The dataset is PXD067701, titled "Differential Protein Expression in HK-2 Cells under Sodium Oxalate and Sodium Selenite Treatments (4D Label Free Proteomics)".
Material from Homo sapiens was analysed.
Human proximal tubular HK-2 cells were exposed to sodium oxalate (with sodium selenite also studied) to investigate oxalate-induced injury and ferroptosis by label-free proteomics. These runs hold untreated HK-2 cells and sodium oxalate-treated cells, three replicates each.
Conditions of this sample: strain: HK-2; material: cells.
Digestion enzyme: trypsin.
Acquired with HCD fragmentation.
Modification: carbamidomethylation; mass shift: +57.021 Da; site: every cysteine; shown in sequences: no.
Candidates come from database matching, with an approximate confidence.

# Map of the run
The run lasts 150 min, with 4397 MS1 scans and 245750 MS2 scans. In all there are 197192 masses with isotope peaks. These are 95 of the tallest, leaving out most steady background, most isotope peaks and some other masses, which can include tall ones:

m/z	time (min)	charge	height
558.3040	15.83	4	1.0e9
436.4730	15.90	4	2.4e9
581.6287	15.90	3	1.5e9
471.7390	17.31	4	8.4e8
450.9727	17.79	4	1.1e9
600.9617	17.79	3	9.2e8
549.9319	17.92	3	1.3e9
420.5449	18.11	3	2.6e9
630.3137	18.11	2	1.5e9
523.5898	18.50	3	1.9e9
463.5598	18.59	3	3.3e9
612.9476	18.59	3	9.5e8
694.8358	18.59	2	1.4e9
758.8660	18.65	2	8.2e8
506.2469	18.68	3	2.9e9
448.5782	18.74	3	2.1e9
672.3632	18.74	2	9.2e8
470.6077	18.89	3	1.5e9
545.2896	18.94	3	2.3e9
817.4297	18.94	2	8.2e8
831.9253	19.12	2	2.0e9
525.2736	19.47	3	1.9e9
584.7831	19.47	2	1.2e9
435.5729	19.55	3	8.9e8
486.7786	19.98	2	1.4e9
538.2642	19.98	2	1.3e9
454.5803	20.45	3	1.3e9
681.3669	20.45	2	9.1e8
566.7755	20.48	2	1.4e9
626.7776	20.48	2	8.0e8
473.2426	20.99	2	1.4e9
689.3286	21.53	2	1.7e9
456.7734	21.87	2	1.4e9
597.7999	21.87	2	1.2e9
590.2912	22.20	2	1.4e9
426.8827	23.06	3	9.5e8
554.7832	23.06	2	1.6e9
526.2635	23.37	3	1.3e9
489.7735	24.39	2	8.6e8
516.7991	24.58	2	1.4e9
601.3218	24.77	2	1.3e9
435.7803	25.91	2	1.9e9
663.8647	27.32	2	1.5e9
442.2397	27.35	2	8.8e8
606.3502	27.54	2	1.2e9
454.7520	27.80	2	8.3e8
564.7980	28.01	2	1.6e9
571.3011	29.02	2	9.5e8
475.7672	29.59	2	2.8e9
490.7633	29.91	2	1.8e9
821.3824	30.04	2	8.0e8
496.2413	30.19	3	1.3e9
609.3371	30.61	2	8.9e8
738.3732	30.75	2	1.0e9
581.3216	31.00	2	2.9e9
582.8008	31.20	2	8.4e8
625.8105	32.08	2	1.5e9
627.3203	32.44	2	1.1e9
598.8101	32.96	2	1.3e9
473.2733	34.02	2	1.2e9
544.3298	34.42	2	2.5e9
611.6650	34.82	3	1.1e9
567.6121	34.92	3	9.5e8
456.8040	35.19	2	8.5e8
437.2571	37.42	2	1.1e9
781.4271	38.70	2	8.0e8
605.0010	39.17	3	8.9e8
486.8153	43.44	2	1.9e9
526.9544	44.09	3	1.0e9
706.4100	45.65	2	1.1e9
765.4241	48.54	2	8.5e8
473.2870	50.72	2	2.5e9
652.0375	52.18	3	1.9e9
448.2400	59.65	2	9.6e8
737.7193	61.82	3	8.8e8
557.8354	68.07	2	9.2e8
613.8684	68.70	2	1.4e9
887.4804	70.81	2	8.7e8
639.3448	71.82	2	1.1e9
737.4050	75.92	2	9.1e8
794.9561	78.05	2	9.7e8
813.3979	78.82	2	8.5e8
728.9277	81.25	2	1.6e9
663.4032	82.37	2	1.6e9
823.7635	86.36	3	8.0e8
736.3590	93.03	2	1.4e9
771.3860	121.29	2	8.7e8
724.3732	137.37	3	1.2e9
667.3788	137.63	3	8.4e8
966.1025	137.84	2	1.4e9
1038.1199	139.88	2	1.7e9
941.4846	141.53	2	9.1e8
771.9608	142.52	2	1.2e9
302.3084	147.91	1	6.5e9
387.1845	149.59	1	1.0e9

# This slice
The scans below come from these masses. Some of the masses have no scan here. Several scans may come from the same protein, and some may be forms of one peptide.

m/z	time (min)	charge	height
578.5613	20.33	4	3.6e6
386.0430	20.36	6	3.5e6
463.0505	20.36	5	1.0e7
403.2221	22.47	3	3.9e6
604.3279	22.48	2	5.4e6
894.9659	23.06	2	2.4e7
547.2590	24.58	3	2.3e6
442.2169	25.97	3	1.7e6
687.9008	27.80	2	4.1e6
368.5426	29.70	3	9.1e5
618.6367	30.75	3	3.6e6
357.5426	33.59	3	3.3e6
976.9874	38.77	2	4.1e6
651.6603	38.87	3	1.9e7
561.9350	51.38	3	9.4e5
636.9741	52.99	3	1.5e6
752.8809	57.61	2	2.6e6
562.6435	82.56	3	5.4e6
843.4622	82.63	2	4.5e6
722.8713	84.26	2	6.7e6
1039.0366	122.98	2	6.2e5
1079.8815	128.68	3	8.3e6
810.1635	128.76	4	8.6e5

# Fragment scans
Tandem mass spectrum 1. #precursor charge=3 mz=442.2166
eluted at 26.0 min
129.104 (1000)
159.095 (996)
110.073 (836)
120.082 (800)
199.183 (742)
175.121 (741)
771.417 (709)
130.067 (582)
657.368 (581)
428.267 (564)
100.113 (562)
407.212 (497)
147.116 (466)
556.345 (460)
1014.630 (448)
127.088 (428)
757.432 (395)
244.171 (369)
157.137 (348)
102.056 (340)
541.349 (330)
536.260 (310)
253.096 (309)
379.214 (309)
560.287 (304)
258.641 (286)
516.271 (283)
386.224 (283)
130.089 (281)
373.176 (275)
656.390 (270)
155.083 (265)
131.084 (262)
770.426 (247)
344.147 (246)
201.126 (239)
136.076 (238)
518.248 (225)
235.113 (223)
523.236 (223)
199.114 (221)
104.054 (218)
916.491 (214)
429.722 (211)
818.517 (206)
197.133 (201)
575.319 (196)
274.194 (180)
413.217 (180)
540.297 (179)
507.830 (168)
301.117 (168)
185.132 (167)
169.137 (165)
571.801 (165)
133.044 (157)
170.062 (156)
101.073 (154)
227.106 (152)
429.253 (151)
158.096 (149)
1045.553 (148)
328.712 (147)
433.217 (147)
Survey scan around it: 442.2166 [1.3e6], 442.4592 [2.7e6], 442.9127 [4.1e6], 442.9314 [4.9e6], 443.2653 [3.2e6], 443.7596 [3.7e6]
Peptide candidates:
#1 DHWDAAIHGFR (uncertain, 55%)
Protein: Alpha-ketoglutarate-dependent dioxygenase alkB homolog 7, mitochondrial (ALKBH7, Q9BT30), if the peptide is right
Peak identities:
- 110.073: Imm-H
- 120.082: Imm-F
- 158.096: y1-NH3
- 159.095: Imm-W
- 175.121: y1
- 253.096: b2
- 258.641: y4++
- 379.214: y3
- 386.224: y7++
- 516.271: y4

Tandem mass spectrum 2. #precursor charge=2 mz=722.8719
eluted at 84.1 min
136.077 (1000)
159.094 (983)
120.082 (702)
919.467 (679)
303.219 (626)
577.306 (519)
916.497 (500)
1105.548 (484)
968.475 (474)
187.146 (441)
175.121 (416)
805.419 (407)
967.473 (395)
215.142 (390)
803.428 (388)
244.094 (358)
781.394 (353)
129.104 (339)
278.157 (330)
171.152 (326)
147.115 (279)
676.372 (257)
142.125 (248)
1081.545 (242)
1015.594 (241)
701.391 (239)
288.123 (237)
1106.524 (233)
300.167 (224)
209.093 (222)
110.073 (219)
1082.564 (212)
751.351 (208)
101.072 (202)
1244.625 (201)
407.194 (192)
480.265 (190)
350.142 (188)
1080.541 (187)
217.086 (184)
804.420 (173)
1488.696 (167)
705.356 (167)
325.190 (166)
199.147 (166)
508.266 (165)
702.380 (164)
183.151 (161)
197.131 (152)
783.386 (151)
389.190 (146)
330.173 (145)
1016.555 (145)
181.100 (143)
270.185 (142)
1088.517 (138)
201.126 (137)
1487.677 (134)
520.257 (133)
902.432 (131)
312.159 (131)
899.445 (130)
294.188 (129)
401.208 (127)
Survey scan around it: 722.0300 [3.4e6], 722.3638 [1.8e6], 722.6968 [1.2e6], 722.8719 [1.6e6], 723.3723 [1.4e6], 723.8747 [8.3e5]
Peptide candidates:
#1 EPIWNEVGLEMK (secure, 99%)
Protein: Protein disulfide-isomerase TMX3 (TMX3, Q96JJ7)
Peak identities:
- 129.104: y1-H2O
- 147.115: y1
- 159.094: Imm-W
- 209.093: b2-H2O
- 270.185: internal VGL
- 278.157: y2
- 330.173: y6-NH3++
- 389.190: y3-H2O
- 407.194: y3
- 508.266: b4-H2O
- 577.306: y5
- 676.372: y6
- 751.351: b6-H2O
- 805.419: y7
- 902.432: y8-NH3
- 919.467: y8
- 1088.517: y9-NH3
- 1105.548: y9

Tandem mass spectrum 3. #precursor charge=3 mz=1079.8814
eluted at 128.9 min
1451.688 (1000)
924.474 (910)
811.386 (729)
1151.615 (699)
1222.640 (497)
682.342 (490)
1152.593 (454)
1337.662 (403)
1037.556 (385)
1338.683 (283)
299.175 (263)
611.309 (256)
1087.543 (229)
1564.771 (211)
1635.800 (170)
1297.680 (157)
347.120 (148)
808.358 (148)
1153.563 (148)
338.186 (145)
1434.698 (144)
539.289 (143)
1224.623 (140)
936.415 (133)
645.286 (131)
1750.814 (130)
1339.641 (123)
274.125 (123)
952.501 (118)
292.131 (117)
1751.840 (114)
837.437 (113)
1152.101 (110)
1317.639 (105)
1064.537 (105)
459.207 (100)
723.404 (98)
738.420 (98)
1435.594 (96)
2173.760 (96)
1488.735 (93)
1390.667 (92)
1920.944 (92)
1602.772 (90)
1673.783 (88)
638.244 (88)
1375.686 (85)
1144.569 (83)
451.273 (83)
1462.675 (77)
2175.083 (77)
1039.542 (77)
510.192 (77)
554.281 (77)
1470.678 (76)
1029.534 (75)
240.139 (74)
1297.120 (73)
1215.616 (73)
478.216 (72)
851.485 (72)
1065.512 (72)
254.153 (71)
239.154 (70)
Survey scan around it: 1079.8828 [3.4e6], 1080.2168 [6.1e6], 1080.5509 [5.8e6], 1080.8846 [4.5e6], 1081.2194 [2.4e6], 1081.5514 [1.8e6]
Peptide candidates:
#1 GQICWYQKPGVGLDAINDANLLEACIYR (secure, 99%)
Protein: Farnesyl pyrophosphate synthase (FDPS, P14324)
Peak identities:
- 254.153: internal PGV
- 274.125: internal IC
- 292.131: internal YQ
- 299.175: b3
- 338.186: y2
- 347.120: internal CW
- 451.273: y3
- 459.207: b4
- 478.216: internal WYQ
- 539.289: internal PGVGLD
- 611.309: y4
- 638.244: internal CWYQ
- 645.286: b5
- 682.342: y5
- 808.358: b6
- 811.386: y6
- 924.474: y7
- 936.415: b7
- 1037.556: y8
- 1087.543: y20++
- 1151.615: y21++
- 1215.616: y22++
- 1222.640: y10
- 1317.639: b11
- 1337.662: y11
- 1434.698: y12-NH3
- 1451.688: y12
- 1564.771: y13
- 1602.772: b14
- 1635.800: y14
- 1673.783: b15
- 1750.814: y15
- 1920.944: y17

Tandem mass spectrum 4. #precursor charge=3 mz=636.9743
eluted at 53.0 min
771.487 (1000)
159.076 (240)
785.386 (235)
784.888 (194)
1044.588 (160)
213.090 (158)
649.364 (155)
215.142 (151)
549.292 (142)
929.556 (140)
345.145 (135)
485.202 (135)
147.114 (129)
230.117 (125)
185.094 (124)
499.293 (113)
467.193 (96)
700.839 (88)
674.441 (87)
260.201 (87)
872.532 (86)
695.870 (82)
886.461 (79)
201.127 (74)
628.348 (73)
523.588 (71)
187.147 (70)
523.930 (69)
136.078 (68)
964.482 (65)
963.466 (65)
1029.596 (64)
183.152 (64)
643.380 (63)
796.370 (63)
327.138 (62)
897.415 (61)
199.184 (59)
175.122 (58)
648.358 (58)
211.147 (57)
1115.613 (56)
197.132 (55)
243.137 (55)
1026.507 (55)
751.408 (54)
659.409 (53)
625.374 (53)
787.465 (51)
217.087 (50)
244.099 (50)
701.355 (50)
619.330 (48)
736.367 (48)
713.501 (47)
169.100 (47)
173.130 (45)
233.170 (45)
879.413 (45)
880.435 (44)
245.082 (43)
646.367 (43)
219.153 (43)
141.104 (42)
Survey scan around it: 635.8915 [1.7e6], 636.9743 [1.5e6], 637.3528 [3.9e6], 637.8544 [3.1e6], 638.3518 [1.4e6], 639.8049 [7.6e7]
Peptide candidates:
#1 GAPDPAWDWQHVGPGYR (outside chance, 35%)
Protein: Nucleolar protein 3 (NOL3, O60936), if the peptide is right
Peak identities:
- 136.078: Imm-Y
- 175.122: y1
- 648.358: y6
- 700.839: y11++
- 784.888: y13++
- 785.386: y13++ 13C

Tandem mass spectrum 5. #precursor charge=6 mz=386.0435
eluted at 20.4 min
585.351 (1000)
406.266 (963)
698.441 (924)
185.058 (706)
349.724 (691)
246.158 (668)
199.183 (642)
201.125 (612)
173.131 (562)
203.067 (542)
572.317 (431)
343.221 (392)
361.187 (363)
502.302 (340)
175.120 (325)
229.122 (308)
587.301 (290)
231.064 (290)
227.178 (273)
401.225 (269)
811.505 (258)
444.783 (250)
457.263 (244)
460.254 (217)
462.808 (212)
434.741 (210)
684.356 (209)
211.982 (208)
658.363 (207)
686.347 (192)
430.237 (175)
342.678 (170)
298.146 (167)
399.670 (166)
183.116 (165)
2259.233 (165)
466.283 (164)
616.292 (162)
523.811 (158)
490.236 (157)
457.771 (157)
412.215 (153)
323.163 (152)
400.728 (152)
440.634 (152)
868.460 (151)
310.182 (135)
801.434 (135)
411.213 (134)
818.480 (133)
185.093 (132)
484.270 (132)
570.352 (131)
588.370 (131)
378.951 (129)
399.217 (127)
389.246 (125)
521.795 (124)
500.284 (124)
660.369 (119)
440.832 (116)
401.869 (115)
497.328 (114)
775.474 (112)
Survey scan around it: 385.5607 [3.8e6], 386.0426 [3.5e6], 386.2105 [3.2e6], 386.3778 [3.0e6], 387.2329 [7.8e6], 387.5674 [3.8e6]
Peptide candidates:
#1 LDRDSLVHSSPHVALSHVDAR (secure, 98%)
Protein: Prostaglandin F2 receptor negative regulator (PTGFRN, Q9P2B2)
Peak identities:
- 175.120: y1
- 201.125: a2
- 229.122: b2
- 246.158: y2
- 342.678: y6++
- 361.187: y3
- 399.217: y7++
- 401.225: y11+++
- 430.237: y12+++
- 434.741: y8++
- 460.254: y4
- 484.270: y9++
- 684.356: y6
- 868.460: y8

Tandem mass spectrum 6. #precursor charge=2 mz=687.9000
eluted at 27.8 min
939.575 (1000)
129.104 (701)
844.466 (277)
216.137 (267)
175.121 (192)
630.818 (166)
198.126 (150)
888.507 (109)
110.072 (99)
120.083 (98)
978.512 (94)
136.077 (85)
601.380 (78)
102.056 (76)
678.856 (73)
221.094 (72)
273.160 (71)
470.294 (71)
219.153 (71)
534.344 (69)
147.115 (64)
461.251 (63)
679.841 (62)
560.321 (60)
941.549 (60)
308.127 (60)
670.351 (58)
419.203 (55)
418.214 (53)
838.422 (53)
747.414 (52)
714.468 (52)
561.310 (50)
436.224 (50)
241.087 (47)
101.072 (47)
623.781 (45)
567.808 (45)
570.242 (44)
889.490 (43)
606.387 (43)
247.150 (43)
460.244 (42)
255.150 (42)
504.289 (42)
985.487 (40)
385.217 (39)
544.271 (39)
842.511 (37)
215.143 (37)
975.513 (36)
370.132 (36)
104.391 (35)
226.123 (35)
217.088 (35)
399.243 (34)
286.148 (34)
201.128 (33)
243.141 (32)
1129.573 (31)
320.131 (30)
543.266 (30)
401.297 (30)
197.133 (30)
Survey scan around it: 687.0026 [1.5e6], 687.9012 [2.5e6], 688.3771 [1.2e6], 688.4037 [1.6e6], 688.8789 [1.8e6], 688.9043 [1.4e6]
Peptide candidates:
#1 YGSKPQIAEIIR (favoured, 80%)
Protein: Pumilio homolog 3 (PUM3, Q15397), if the peptide is right
Peak identities:
- 101.072: Imm-Q
- 102.056: Imm-E
- 136.077: Imm-Y
- 175.121: y1
- 221.094: b2
- 255.150: internal GSK-H2O
- 273.160: internal GSK
- 308.127: b3
- 401.297: y3
- 418.214: b4-H2O
- 419.203: b4-NH3
- 436.224: b4
- 470.294: y8++
- 534.344: y9++
- 601.380: y5
- 714.468: y6
- 842.511: y7
- 939.575: y8

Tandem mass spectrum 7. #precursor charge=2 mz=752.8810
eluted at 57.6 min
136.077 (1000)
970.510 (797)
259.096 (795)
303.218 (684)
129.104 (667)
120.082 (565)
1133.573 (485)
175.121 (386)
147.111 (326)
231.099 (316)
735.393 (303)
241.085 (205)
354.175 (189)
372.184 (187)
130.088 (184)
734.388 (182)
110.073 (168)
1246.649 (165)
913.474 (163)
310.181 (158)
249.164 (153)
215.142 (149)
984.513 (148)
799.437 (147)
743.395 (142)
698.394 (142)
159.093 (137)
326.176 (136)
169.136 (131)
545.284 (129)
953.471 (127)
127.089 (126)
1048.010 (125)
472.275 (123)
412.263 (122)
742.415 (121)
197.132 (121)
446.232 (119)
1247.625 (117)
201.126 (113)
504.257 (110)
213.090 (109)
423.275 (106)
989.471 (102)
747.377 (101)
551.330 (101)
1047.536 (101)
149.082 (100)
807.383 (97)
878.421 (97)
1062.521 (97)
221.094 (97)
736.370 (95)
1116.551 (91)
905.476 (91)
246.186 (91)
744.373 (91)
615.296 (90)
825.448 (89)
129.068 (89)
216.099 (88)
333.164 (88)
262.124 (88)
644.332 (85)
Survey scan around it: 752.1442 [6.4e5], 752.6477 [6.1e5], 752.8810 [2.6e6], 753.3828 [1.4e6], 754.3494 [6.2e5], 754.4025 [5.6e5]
Peptide candidates:
#1 EELYGNTFQLYK (secure, 99%)
Protein: Pumilio homolog 3 (PUM3, Q15397)
Peak identities:
- 120.082: Imm-F
- 129.104: y1-H2O
- 130.088: y1-NH3
- 136.077: Imm-Y
- 147.111: y1
- 216.099: internal NT
- 221.094: internal YG
- 231.099: a2
- 241.085: b2-H2O
- 259.096: b2
- 310.181: y2
- 354.175: b3-H2O
- 372.184: b3
- 551.330: y4
- 698.394: y5
- 744.373: parent-NH3++
- 799.437: y6
- 913.474: y7
- 953.471: y8-NH3
- 970.510: y8
- 1116.551: y9-NH3
- 1133.573: y9
- 1246.649: y10

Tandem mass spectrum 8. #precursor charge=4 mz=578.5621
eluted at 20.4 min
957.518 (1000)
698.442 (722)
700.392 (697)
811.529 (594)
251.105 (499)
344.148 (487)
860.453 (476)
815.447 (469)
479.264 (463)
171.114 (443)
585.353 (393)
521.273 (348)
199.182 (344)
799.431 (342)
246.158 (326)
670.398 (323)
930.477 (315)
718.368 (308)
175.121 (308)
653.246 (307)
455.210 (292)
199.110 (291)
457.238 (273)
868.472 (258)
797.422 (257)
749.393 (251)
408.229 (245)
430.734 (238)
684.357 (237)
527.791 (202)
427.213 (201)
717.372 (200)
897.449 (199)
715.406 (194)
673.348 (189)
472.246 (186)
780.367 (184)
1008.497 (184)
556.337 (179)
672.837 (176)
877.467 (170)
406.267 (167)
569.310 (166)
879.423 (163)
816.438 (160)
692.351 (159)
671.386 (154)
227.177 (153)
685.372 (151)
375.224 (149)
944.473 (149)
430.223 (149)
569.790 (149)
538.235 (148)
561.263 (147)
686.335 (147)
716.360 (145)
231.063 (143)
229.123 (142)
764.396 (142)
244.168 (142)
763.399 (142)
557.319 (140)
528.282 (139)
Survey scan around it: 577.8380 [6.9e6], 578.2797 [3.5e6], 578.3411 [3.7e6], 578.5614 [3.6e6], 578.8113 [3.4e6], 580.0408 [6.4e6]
Same neutral mass as scan 5, at another charge and at about the same time. Shared peaks include scan 5's b2, y1, y2 and y8.
Peptide candidates:
#1 LDRDSLVHSSPHVALSHVDAR (probable, 90%)
Protein: Prostaglandin F2 receptor negative regulator (PTGFRN, Q9P2B2)
Peak identities:
- 175.121: y1
- 229.123: b2
- 246.158: y2
- 430.223: y12+++
- 672.837: b12++
- 797.422: y7
- 799.431: b7
- 868.472: y8

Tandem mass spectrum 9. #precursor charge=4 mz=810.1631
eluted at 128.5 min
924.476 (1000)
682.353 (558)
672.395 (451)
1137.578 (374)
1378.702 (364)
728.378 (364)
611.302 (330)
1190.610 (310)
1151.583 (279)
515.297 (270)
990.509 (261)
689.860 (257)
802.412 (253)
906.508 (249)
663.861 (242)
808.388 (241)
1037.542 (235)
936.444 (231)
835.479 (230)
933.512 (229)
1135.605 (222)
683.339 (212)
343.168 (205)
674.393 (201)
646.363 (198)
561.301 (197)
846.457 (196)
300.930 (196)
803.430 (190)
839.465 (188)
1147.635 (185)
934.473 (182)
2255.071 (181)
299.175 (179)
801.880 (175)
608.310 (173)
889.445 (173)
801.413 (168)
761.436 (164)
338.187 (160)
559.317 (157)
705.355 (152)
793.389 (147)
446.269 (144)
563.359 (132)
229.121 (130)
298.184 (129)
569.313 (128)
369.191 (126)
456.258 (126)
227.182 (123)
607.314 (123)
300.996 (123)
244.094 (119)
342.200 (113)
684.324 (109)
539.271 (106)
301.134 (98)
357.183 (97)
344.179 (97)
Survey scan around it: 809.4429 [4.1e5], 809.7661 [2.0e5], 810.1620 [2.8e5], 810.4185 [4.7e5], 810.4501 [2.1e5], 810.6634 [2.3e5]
Same neutral mass as scan 3, in a different charge state and at about the same time. Shared peaks include that scan's b3, y2, y4, y5, y7 and y8.
Peptide candidates:
#1 GQICWYQKPGVGLDAINDANLLEACIYR (probable, 90%)
Protein: Farnesyl pyrophosphate synthase (FDPS, P14324)
Peak identities:
- 299.175: b3
- 338.187: y2
- 611.302: y4
- 682.353: y5
- 793.389: b14-NH3++
- 801.880: b14++
- 924.476: y7
- 1037.542: y8
- 1151.583: y9

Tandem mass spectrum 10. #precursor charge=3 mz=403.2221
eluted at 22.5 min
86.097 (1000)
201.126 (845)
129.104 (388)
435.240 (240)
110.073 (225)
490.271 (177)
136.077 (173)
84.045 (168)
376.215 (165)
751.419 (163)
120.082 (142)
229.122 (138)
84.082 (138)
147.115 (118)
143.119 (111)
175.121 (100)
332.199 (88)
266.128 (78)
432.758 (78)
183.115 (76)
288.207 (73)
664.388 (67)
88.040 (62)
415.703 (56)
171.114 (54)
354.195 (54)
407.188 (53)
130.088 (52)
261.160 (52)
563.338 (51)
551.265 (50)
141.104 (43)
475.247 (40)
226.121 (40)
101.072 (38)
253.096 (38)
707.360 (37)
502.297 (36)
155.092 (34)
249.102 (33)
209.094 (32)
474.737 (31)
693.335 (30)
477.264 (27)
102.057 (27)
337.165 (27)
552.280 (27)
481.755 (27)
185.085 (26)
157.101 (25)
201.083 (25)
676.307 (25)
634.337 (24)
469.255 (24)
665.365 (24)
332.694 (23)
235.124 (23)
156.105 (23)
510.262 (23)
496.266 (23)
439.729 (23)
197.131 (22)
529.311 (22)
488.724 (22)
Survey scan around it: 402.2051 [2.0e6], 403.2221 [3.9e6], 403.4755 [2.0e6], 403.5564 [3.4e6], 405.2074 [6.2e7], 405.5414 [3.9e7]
Peptide candidates:
#1 DLDLSTKPYR (secure, 99%)
Protein: Ribosome biogenesis protein BOP1 (BOP1, Q14137)
Peak identities:
- 84.082: Imm-K-NH3
- 86.097: Imm-L/I
- 88.040: a1
- 136.077: Imm-Y
- 175.121: y1
- 201.126: a2
- 229.122: b2
- 332.694: y5++
- 376.215: y6++
- 432.758: y7++
- 435.240: y3
- 481.755: y8-NH3++
- 490.271: y8++
- 563.338: y4
- 664.388: y5
- 751.419: y6

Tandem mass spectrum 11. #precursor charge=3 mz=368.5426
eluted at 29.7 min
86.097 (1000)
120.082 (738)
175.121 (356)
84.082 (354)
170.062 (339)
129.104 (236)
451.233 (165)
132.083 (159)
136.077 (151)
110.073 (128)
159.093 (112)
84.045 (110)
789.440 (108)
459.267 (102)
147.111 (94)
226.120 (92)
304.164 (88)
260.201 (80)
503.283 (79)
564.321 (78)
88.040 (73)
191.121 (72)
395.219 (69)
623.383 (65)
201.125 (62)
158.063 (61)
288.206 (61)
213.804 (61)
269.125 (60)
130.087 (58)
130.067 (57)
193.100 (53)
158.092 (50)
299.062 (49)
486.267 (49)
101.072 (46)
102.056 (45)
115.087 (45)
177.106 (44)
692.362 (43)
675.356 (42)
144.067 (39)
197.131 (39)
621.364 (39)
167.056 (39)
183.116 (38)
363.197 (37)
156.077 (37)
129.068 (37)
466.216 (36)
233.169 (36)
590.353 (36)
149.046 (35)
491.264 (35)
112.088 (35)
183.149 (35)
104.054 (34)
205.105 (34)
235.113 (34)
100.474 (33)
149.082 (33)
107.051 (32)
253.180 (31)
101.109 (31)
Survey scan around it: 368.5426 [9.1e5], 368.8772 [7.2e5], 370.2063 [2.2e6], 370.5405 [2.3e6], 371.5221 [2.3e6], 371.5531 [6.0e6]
Peptide candidates:
#1 WKPQLFER (secure, 99%)
Protein: Large ribosomal subunit protein bL28m (MRPL28, Q13084)
Peak identities:
- 84.045: Imm-E-H2O
- 84.082: Imm-K-NH3
- 86.097: Imm-L/I
- 101.072: Imm-Q
- 101.109: Imm-K
- 102.056: Imm-E
- 112.088: Imm-R-NH3
- 120.082: Imm-F
- 158.092: b2++
- 159.093: Imm-W
- 175.121: y1
- 226.120: y3++
- 304.164: y2
- 395.219: y6++
- 451.233: y3
- 459.267: y7++
- 564.321: y4
- 675.356: y5-NH3
- 692.362: y5
- 789.440: y6

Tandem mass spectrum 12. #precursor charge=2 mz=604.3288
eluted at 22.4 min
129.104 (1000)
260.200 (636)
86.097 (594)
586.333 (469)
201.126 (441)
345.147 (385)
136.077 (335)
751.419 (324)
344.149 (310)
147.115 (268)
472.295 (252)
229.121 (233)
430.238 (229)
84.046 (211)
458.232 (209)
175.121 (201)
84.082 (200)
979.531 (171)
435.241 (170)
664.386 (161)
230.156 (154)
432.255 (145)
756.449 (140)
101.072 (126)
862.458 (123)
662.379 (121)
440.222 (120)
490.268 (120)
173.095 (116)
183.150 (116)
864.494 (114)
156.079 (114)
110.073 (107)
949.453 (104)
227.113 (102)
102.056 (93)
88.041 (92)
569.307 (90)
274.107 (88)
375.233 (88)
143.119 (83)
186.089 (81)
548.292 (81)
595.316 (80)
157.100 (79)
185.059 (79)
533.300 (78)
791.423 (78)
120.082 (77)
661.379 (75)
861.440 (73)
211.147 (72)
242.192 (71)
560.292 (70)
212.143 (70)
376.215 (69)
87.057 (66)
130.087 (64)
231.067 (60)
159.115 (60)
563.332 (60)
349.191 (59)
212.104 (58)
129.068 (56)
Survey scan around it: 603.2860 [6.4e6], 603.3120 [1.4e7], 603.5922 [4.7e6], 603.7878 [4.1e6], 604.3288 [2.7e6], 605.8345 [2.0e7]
Same neutral mass as scan 10, at another charge and at about the same time. Recurring here: scan 10's b2, y1, y3, y4, y5, y6, y6++ and y8++.
Peptide candidates:
#1 DLDLSTKPYR (secure, 99%)
Protein: Ribosome biogenesis protein BOP1 (BOP1, Q14137)
Peak identities:
- 84.082: Imm-K-NH3
- 86.097: Imm-L/I
- 88.041: a1
- 136.077: Imm-Y
- 175.121: y1
- 201.126: a2
- 229.121: b2
- 344.149: b3
- 376.215: y6++
- 435.241: y3
- 490.268: y8++
- 563.332: y4
- 595.316: parent-H2O++
- 664.386: y5
- 751.419: y6
- 979.531: y8

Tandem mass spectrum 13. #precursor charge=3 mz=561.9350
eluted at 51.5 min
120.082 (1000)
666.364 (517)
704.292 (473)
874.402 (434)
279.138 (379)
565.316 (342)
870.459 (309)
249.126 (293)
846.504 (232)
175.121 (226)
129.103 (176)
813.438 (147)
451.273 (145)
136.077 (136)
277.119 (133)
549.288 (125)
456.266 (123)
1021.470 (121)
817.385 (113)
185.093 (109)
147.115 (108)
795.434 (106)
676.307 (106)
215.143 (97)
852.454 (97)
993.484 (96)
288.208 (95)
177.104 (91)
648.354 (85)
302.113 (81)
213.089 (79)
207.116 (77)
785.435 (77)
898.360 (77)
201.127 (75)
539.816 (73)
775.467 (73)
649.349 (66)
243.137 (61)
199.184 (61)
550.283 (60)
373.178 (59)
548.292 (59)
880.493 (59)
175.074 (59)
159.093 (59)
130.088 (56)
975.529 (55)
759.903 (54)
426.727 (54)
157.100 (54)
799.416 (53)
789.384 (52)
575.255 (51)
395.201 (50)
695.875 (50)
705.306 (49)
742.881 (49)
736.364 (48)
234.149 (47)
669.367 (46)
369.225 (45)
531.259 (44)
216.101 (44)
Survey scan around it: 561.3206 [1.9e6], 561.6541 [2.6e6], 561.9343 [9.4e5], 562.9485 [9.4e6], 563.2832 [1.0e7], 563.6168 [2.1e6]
Peptide candidates:
#1 DPAWDWQHVGPGYR (probable, 90%)
Protein: Nucleolar protein 3 (NOL3, O60936)
Peak identities:
- 136.077: Imm-Y
- 159.093: Imm-W
- 175.121: y1
- 185.093: a2
- 213.089: b2
- 549.288: y5
- 550.283: y9++
- 648.354: y6
- 736.364: y12++

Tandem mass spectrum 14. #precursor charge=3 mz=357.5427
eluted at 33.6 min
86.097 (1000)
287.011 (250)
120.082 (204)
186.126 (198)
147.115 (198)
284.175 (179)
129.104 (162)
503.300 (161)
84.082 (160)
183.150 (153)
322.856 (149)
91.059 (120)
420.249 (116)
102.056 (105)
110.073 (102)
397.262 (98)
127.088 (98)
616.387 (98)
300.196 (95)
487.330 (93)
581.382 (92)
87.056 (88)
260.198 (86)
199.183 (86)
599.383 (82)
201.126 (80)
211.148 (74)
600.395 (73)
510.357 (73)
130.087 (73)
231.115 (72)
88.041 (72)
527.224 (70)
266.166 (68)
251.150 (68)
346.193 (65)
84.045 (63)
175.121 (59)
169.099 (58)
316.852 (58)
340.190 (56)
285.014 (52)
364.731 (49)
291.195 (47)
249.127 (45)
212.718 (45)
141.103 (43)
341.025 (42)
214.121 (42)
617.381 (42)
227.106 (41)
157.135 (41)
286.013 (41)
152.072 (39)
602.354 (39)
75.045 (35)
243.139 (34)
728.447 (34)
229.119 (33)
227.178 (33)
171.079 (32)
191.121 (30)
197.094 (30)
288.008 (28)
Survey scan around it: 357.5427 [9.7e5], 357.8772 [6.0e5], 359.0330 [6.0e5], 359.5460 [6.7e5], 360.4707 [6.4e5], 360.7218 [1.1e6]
Peptide candidates:
#1 NVEFALIHK (secure, 99%)
Protein: Ribose-phosphate pyrophosphokinase 2 (PRPS2, P11908)
Peak identities:
- 84.045: Imm-E-H2O
- 84.082: Imm-K-NH3
- 86.097: Imm-L/I
- 87.056: a1
- 102.056: Imm-E
- 110.073: Imm-H
- 120.082: Imm-F
- 129.104: y1-H2O
- 130.087: y1-NH3
- 147.115: y1
- 186.126: a2
- 197.094: b2-NH3
- 199.183: internal LI-CO
- 201.126: internal VE-CO
- 214.121: b2
- 227.178: internal LI
- 229.119: internal VE
- 266.166: y2-H2O
- 284.175: y2
- 291.195: y5++
- 364.731: y6++
- 397.262: y3
- 420.249: y7-H2O++
- 581.382: y5
- 728.447: y6

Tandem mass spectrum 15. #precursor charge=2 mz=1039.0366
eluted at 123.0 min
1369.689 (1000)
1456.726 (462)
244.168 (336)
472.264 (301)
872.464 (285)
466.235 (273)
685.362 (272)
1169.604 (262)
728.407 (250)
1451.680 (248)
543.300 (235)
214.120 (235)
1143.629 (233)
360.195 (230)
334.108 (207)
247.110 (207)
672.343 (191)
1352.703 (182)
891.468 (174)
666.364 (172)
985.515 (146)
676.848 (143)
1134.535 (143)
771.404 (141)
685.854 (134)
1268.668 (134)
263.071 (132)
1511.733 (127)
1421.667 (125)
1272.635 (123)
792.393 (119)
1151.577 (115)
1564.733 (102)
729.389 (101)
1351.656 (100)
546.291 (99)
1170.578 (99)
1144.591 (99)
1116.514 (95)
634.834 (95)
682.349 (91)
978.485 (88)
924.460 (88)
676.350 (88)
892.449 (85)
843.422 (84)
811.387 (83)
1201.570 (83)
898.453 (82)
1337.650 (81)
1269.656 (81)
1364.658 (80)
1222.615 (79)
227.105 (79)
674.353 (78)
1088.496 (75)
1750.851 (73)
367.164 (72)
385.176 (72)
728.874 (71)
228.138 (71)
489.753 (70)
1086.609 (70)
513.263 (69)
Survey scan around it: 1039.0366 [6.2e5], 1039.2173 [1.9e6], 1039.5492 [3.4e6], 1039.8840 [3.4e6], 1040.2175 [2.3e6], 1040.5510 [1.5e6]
Against scan 3, the neutral mass is about 1160.56 Da lighter. Shared peaks include scan 3's y6, y7, y10, y11, y12 and y15.
Peptide candidates:
#1 GVGLDAINDANLLEACIYR (probable, 90%)
Protein: Farnesyl pyrophosphate synthase (FDPS, P14324)
Peak identities:
- 214.120: b3
- 513.263: b6
- 811.387: y6
- 924.460: y7
- 1151.577: y9
- 1222.615: y10
- 1337.650: y11
- 1451.680: y12
- 1750.851: y15

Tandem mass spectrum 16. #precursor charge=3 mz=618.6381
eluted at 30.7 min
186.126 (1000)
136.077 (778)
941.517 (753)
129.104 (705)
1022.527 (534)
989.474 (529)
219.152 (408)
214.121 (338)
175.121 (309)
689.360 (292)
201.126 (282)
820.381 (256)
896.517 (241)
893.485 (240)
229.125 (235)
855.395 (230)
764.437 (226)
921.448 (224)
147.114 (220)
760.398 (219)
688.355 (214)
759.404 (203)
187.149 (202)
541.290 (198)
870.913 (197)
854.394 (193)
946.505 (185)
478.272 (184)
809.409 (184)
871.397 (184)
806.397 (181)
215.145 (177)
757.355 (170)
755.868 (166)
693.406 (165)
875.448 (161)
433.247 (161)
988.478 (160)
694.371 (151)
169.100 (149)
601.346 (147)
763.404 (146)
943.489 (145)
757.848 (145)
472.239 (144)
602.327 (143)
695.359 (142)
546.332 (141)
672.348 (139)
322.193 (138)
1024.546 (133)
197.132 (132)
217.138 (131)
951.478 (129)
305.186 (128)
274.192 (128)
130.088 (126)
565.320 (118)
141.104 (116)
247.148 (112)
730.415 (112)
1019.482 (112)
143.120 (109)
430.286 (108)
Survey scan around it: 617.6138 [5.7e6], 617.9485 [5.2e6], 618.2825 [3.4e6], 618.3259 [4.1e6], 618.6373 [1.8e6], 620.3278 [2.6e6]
Peptide candidates:
#1 LTEDEMGHPEIGDAIAR (probable, 85%)
Protein: Farnesyl pyrophosphate synthase (FDPS, P14324)
Peak identities:
- 175.121: y1
- 187.149: a2
- 197.132: b2-H2O
- 215.145: b2
- 430.286: y4
- 602.327: y6
- 755.868: y14++
- 820.381: y15++
- 870.913: y16++
- 941.517: y9

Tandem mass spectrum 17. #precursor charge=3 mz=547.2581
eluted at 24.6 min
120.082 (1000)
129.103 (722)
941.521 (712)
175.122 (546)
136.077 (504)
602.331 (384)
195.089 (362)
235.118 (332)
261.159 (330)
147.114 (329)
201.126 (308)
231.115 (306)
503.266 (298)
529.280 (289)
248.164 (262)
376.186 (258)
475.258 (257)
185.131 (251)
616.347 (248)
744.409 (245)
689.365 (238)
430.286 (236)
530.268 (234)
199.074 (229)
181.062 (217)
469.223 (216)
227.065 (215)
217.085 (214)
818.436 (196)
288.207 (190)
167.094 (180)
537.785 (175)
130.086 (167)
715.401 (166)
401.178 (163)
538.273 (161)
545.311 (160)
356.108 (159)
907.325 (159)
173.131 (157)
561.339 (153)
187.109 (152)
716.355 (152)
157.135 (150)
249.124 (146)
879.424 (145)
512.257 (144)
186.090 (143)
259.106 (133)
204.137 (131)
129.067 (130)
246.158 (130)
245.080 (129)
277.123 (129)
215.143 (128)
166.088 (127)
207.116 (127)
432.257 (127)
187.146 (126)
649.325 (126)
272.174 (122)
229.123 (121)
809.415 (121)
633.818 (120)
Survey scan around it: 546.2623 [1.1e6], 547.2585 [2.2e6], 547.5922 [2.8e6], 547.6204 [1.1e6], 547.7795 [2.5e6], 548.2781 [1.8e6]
Against scan 16, this peptide measures about 214.14 Da lighter. The peaks in common include scan 16's y1, y4, y6 and y9.
Peptide candidates:
#1 EDEMGHPEIGDAIAR (secure, 99%)
Protein: Farnesyl pyrophosphate synthase (FDPS, P14324)
Peak identities:
- 175.122: y1
- 217.085: a2
- 227.065: b2-H2O
- 245.080: b2
- 246.158: y2
- 356.108: b3-H2O
- 430.286: y4
- 545.311: y5
- 602.331: y6
- 633.818: y12++
- 715.401: y7
- 907.325: b8-H2O
- 941.521: y9

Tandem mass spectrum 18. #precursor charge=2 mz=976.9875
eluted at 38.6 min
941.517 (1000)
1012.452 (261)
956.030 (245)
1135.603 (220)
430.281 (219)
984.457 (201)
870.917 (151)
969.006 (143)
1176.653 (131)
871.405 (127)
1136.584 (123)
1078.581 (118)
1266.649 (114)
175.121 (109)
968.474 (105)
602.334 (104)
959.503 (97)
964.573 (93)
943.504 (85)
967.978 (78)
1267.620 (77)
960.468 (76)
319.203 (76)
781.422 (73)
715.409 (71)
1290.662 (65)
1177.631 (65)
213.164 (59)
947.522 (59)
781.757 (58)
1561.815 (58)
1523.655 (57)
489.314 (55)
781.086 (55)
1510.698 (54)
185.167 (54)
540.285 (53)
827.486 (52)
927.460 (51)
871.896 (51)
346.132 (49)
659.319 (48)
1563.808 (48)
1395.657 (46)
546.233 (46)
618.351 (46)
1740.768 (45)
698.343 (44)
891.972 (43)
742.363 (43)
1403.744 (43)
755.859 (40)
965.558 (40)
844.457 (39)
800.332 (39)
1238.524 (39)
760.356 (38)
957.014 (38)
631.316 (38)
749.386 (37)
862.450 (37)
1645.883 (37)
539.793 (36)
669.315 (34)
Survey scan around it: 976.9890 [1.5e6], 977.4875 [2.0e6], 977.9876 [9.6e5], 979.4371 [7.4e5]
Relative to scan 16, the neutral mass is about 99.07 Da heavier. Shared peaks include that scan's y1, y4, y6, y9, y14++ and y16++.
Peptide candidates:
#1 VLTEDEMGHPEIGDAIAR (secure, 99%)
Protein: Farnesyl pyrophosphate synthase (FDPS, P14324)
Peak identities:
- 175.121: y1
- 185.167: a2
- 213.164: b2
- 430.281: y4
- 539.793: y10++
- 602.334: y6
- 669.315: b6-H2O
- 698.343: y13++
- 715.409: y7
- 755.859: y14++
- 844.457: y8
- 870.917: y16++
- 927.460: y17++
- 941.517: y9
- 967.978: parent-H2O++
- 968.474: parent-NH3++
- 984.457: a9
- 1012.452: b9
- 1078.581: y10
- 1135.603: y11
- 1238.524: b11
- 1266.649: y12
- 1395.657: y13
- 1510.698: y14
- 1523.655: b14
- 1740.768: y16

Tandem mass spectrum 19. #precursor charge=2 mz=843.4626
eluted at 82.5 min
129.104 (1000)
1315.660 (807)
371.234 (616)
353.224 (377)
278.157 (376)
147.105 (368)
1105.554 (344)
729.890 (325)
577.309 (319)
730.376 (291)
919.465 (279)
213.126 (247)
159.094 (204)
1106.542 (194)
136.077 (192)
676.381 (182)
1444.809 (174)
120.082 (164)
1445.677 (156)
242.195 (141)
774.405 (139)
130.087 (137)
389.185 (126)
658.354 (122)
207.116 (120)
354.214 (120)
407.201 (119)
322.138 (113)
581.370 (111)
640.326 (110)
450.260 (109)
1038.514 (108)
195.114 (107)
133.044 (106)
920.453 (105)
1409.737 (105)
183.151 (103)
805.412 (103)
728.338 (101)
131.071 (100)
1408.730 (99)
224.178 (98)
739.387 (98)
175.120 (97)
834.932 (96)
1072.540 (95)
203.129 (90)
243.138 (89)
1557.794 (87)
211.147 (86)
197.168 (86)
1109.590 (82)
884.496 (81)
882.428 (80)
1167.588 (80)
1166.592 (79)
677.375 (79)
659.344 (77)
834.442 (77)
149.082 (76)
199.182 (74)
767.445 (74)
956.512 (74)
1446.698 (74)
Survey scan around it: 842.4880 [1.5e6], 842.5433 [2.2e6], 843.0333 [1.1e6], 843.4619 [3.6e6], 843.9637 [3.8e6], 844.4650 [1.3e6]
Against scan 2, this peptide measures about 241.18 Da heavier. The peaks in common include that scan's y2, y3, y5, y6, y7, y8 and y9.
Peptide candidates:
#1 KLEPIWNEVGLEMK (secure, 99%)
Protein: Protein disulfide-isomerase TMX3 (TMX3, Q96JJ7)
Peak identities:
- 129.104: y1-H2O
- 130.087: y1-NH3
- 159.094: Imm-W
- 183.151: internal PI-CO
- 211.147: internal PI
- 224.178: b2-H2O
- 243.138: internal LE
- 278.157: y2
- 353.224: b3-H2O
- 371.234: b3
- 389.185: y3-H2O
- 407.201: y3
- 577.309: y5
- 581.370: b5
- 658.354: y6-H2O
- 659.344: y6-NH3
- 676.381: y6
- 739.387: internal PIWNEV
- 767.445: b6
- 805.412: y7
- 834.442: parent-H2O++
- 834.932: parent-NH3++
- 919.465: y8
- 1105.554: y9
- 1109.590: b9
- 1315.660: y11
- 1408.730: b12
- 1409.737: b12 13C
- 1557.794: y13

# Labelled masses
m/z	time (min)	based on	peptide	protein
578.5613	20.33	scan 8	LDRDSLVHSSPHVALSHVDAR	PTGFRN
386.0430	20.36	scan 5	LDRDSLVHSSPHVALSHVDAR	PTGFRN
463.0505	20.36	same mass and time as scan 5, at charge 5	LDRDSLVHSSPHVALSHVDAR	PTGFRN
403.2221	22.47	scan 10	DLDLSTKPYR	BOP1
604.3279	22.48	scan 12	DLDLSTKPYR	BOP1
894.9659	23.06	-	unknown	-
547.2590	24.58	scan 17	EDEMGHPEIGDAIAR	FDPS
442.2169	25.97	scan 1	DHWDAAIHGFR (uncertain)	ALKBH7, if the peptide is right
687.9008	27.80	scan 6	YGSKPQIAEIIR (uncertain)	PUM3, if the peptide is right
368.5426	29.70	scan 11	WKPQLFER	MRPL28
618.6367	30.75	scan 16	LTEDEMGHPEIGDAIAR	FDPS
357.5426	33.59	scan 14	NVEFALIHK	PRPS2
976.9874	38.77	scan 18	VLTEDEMGHPEIGDAIAR	FDPS
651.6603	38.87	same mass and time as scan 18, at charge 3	VLTEDEMGHPEIGDAIAR	FDPS
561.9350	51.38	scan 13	DPAWDWQHVGPGYR	NOL3
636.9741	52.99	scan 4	GAPDPAWDWQHVGPGYR (only a guess)	NOL3, if the peptide is right
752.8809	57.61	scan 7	EELYGNTFQLYK	PUM3
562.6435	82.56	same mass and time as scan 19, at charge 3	KLEPIWNEVGLEMK	TMX3
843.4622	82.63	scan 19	KLEPIWNEVGLEMK	TMX3
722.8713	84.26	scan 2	EPIWNEVGLEMK	TMX3
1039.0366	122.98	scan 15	GVGLDAINDANLLEACIYR	FDPS
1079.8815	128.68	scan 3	GQICWYQKPGVGLDAINDANLLEACIYR	FDPS
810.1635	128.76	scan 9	GQICWYQKPGVGLDAINDANLLEACIYR	FDPS

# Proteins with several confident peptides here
- Scans 2 and 19: 2 peptides of Protein disulfide-isomerase TMX3 (TMX3, Q96JJ7). These scans cover residues 58-71 of its 454 residues.
- Scans 3, 9, 15, 16, 17 and 18: 5 peptides of Farnesyl pyrophosphate synthase (FDPS, P14324). These scans cover residues 93-110 and 180-207 of its 419 residues.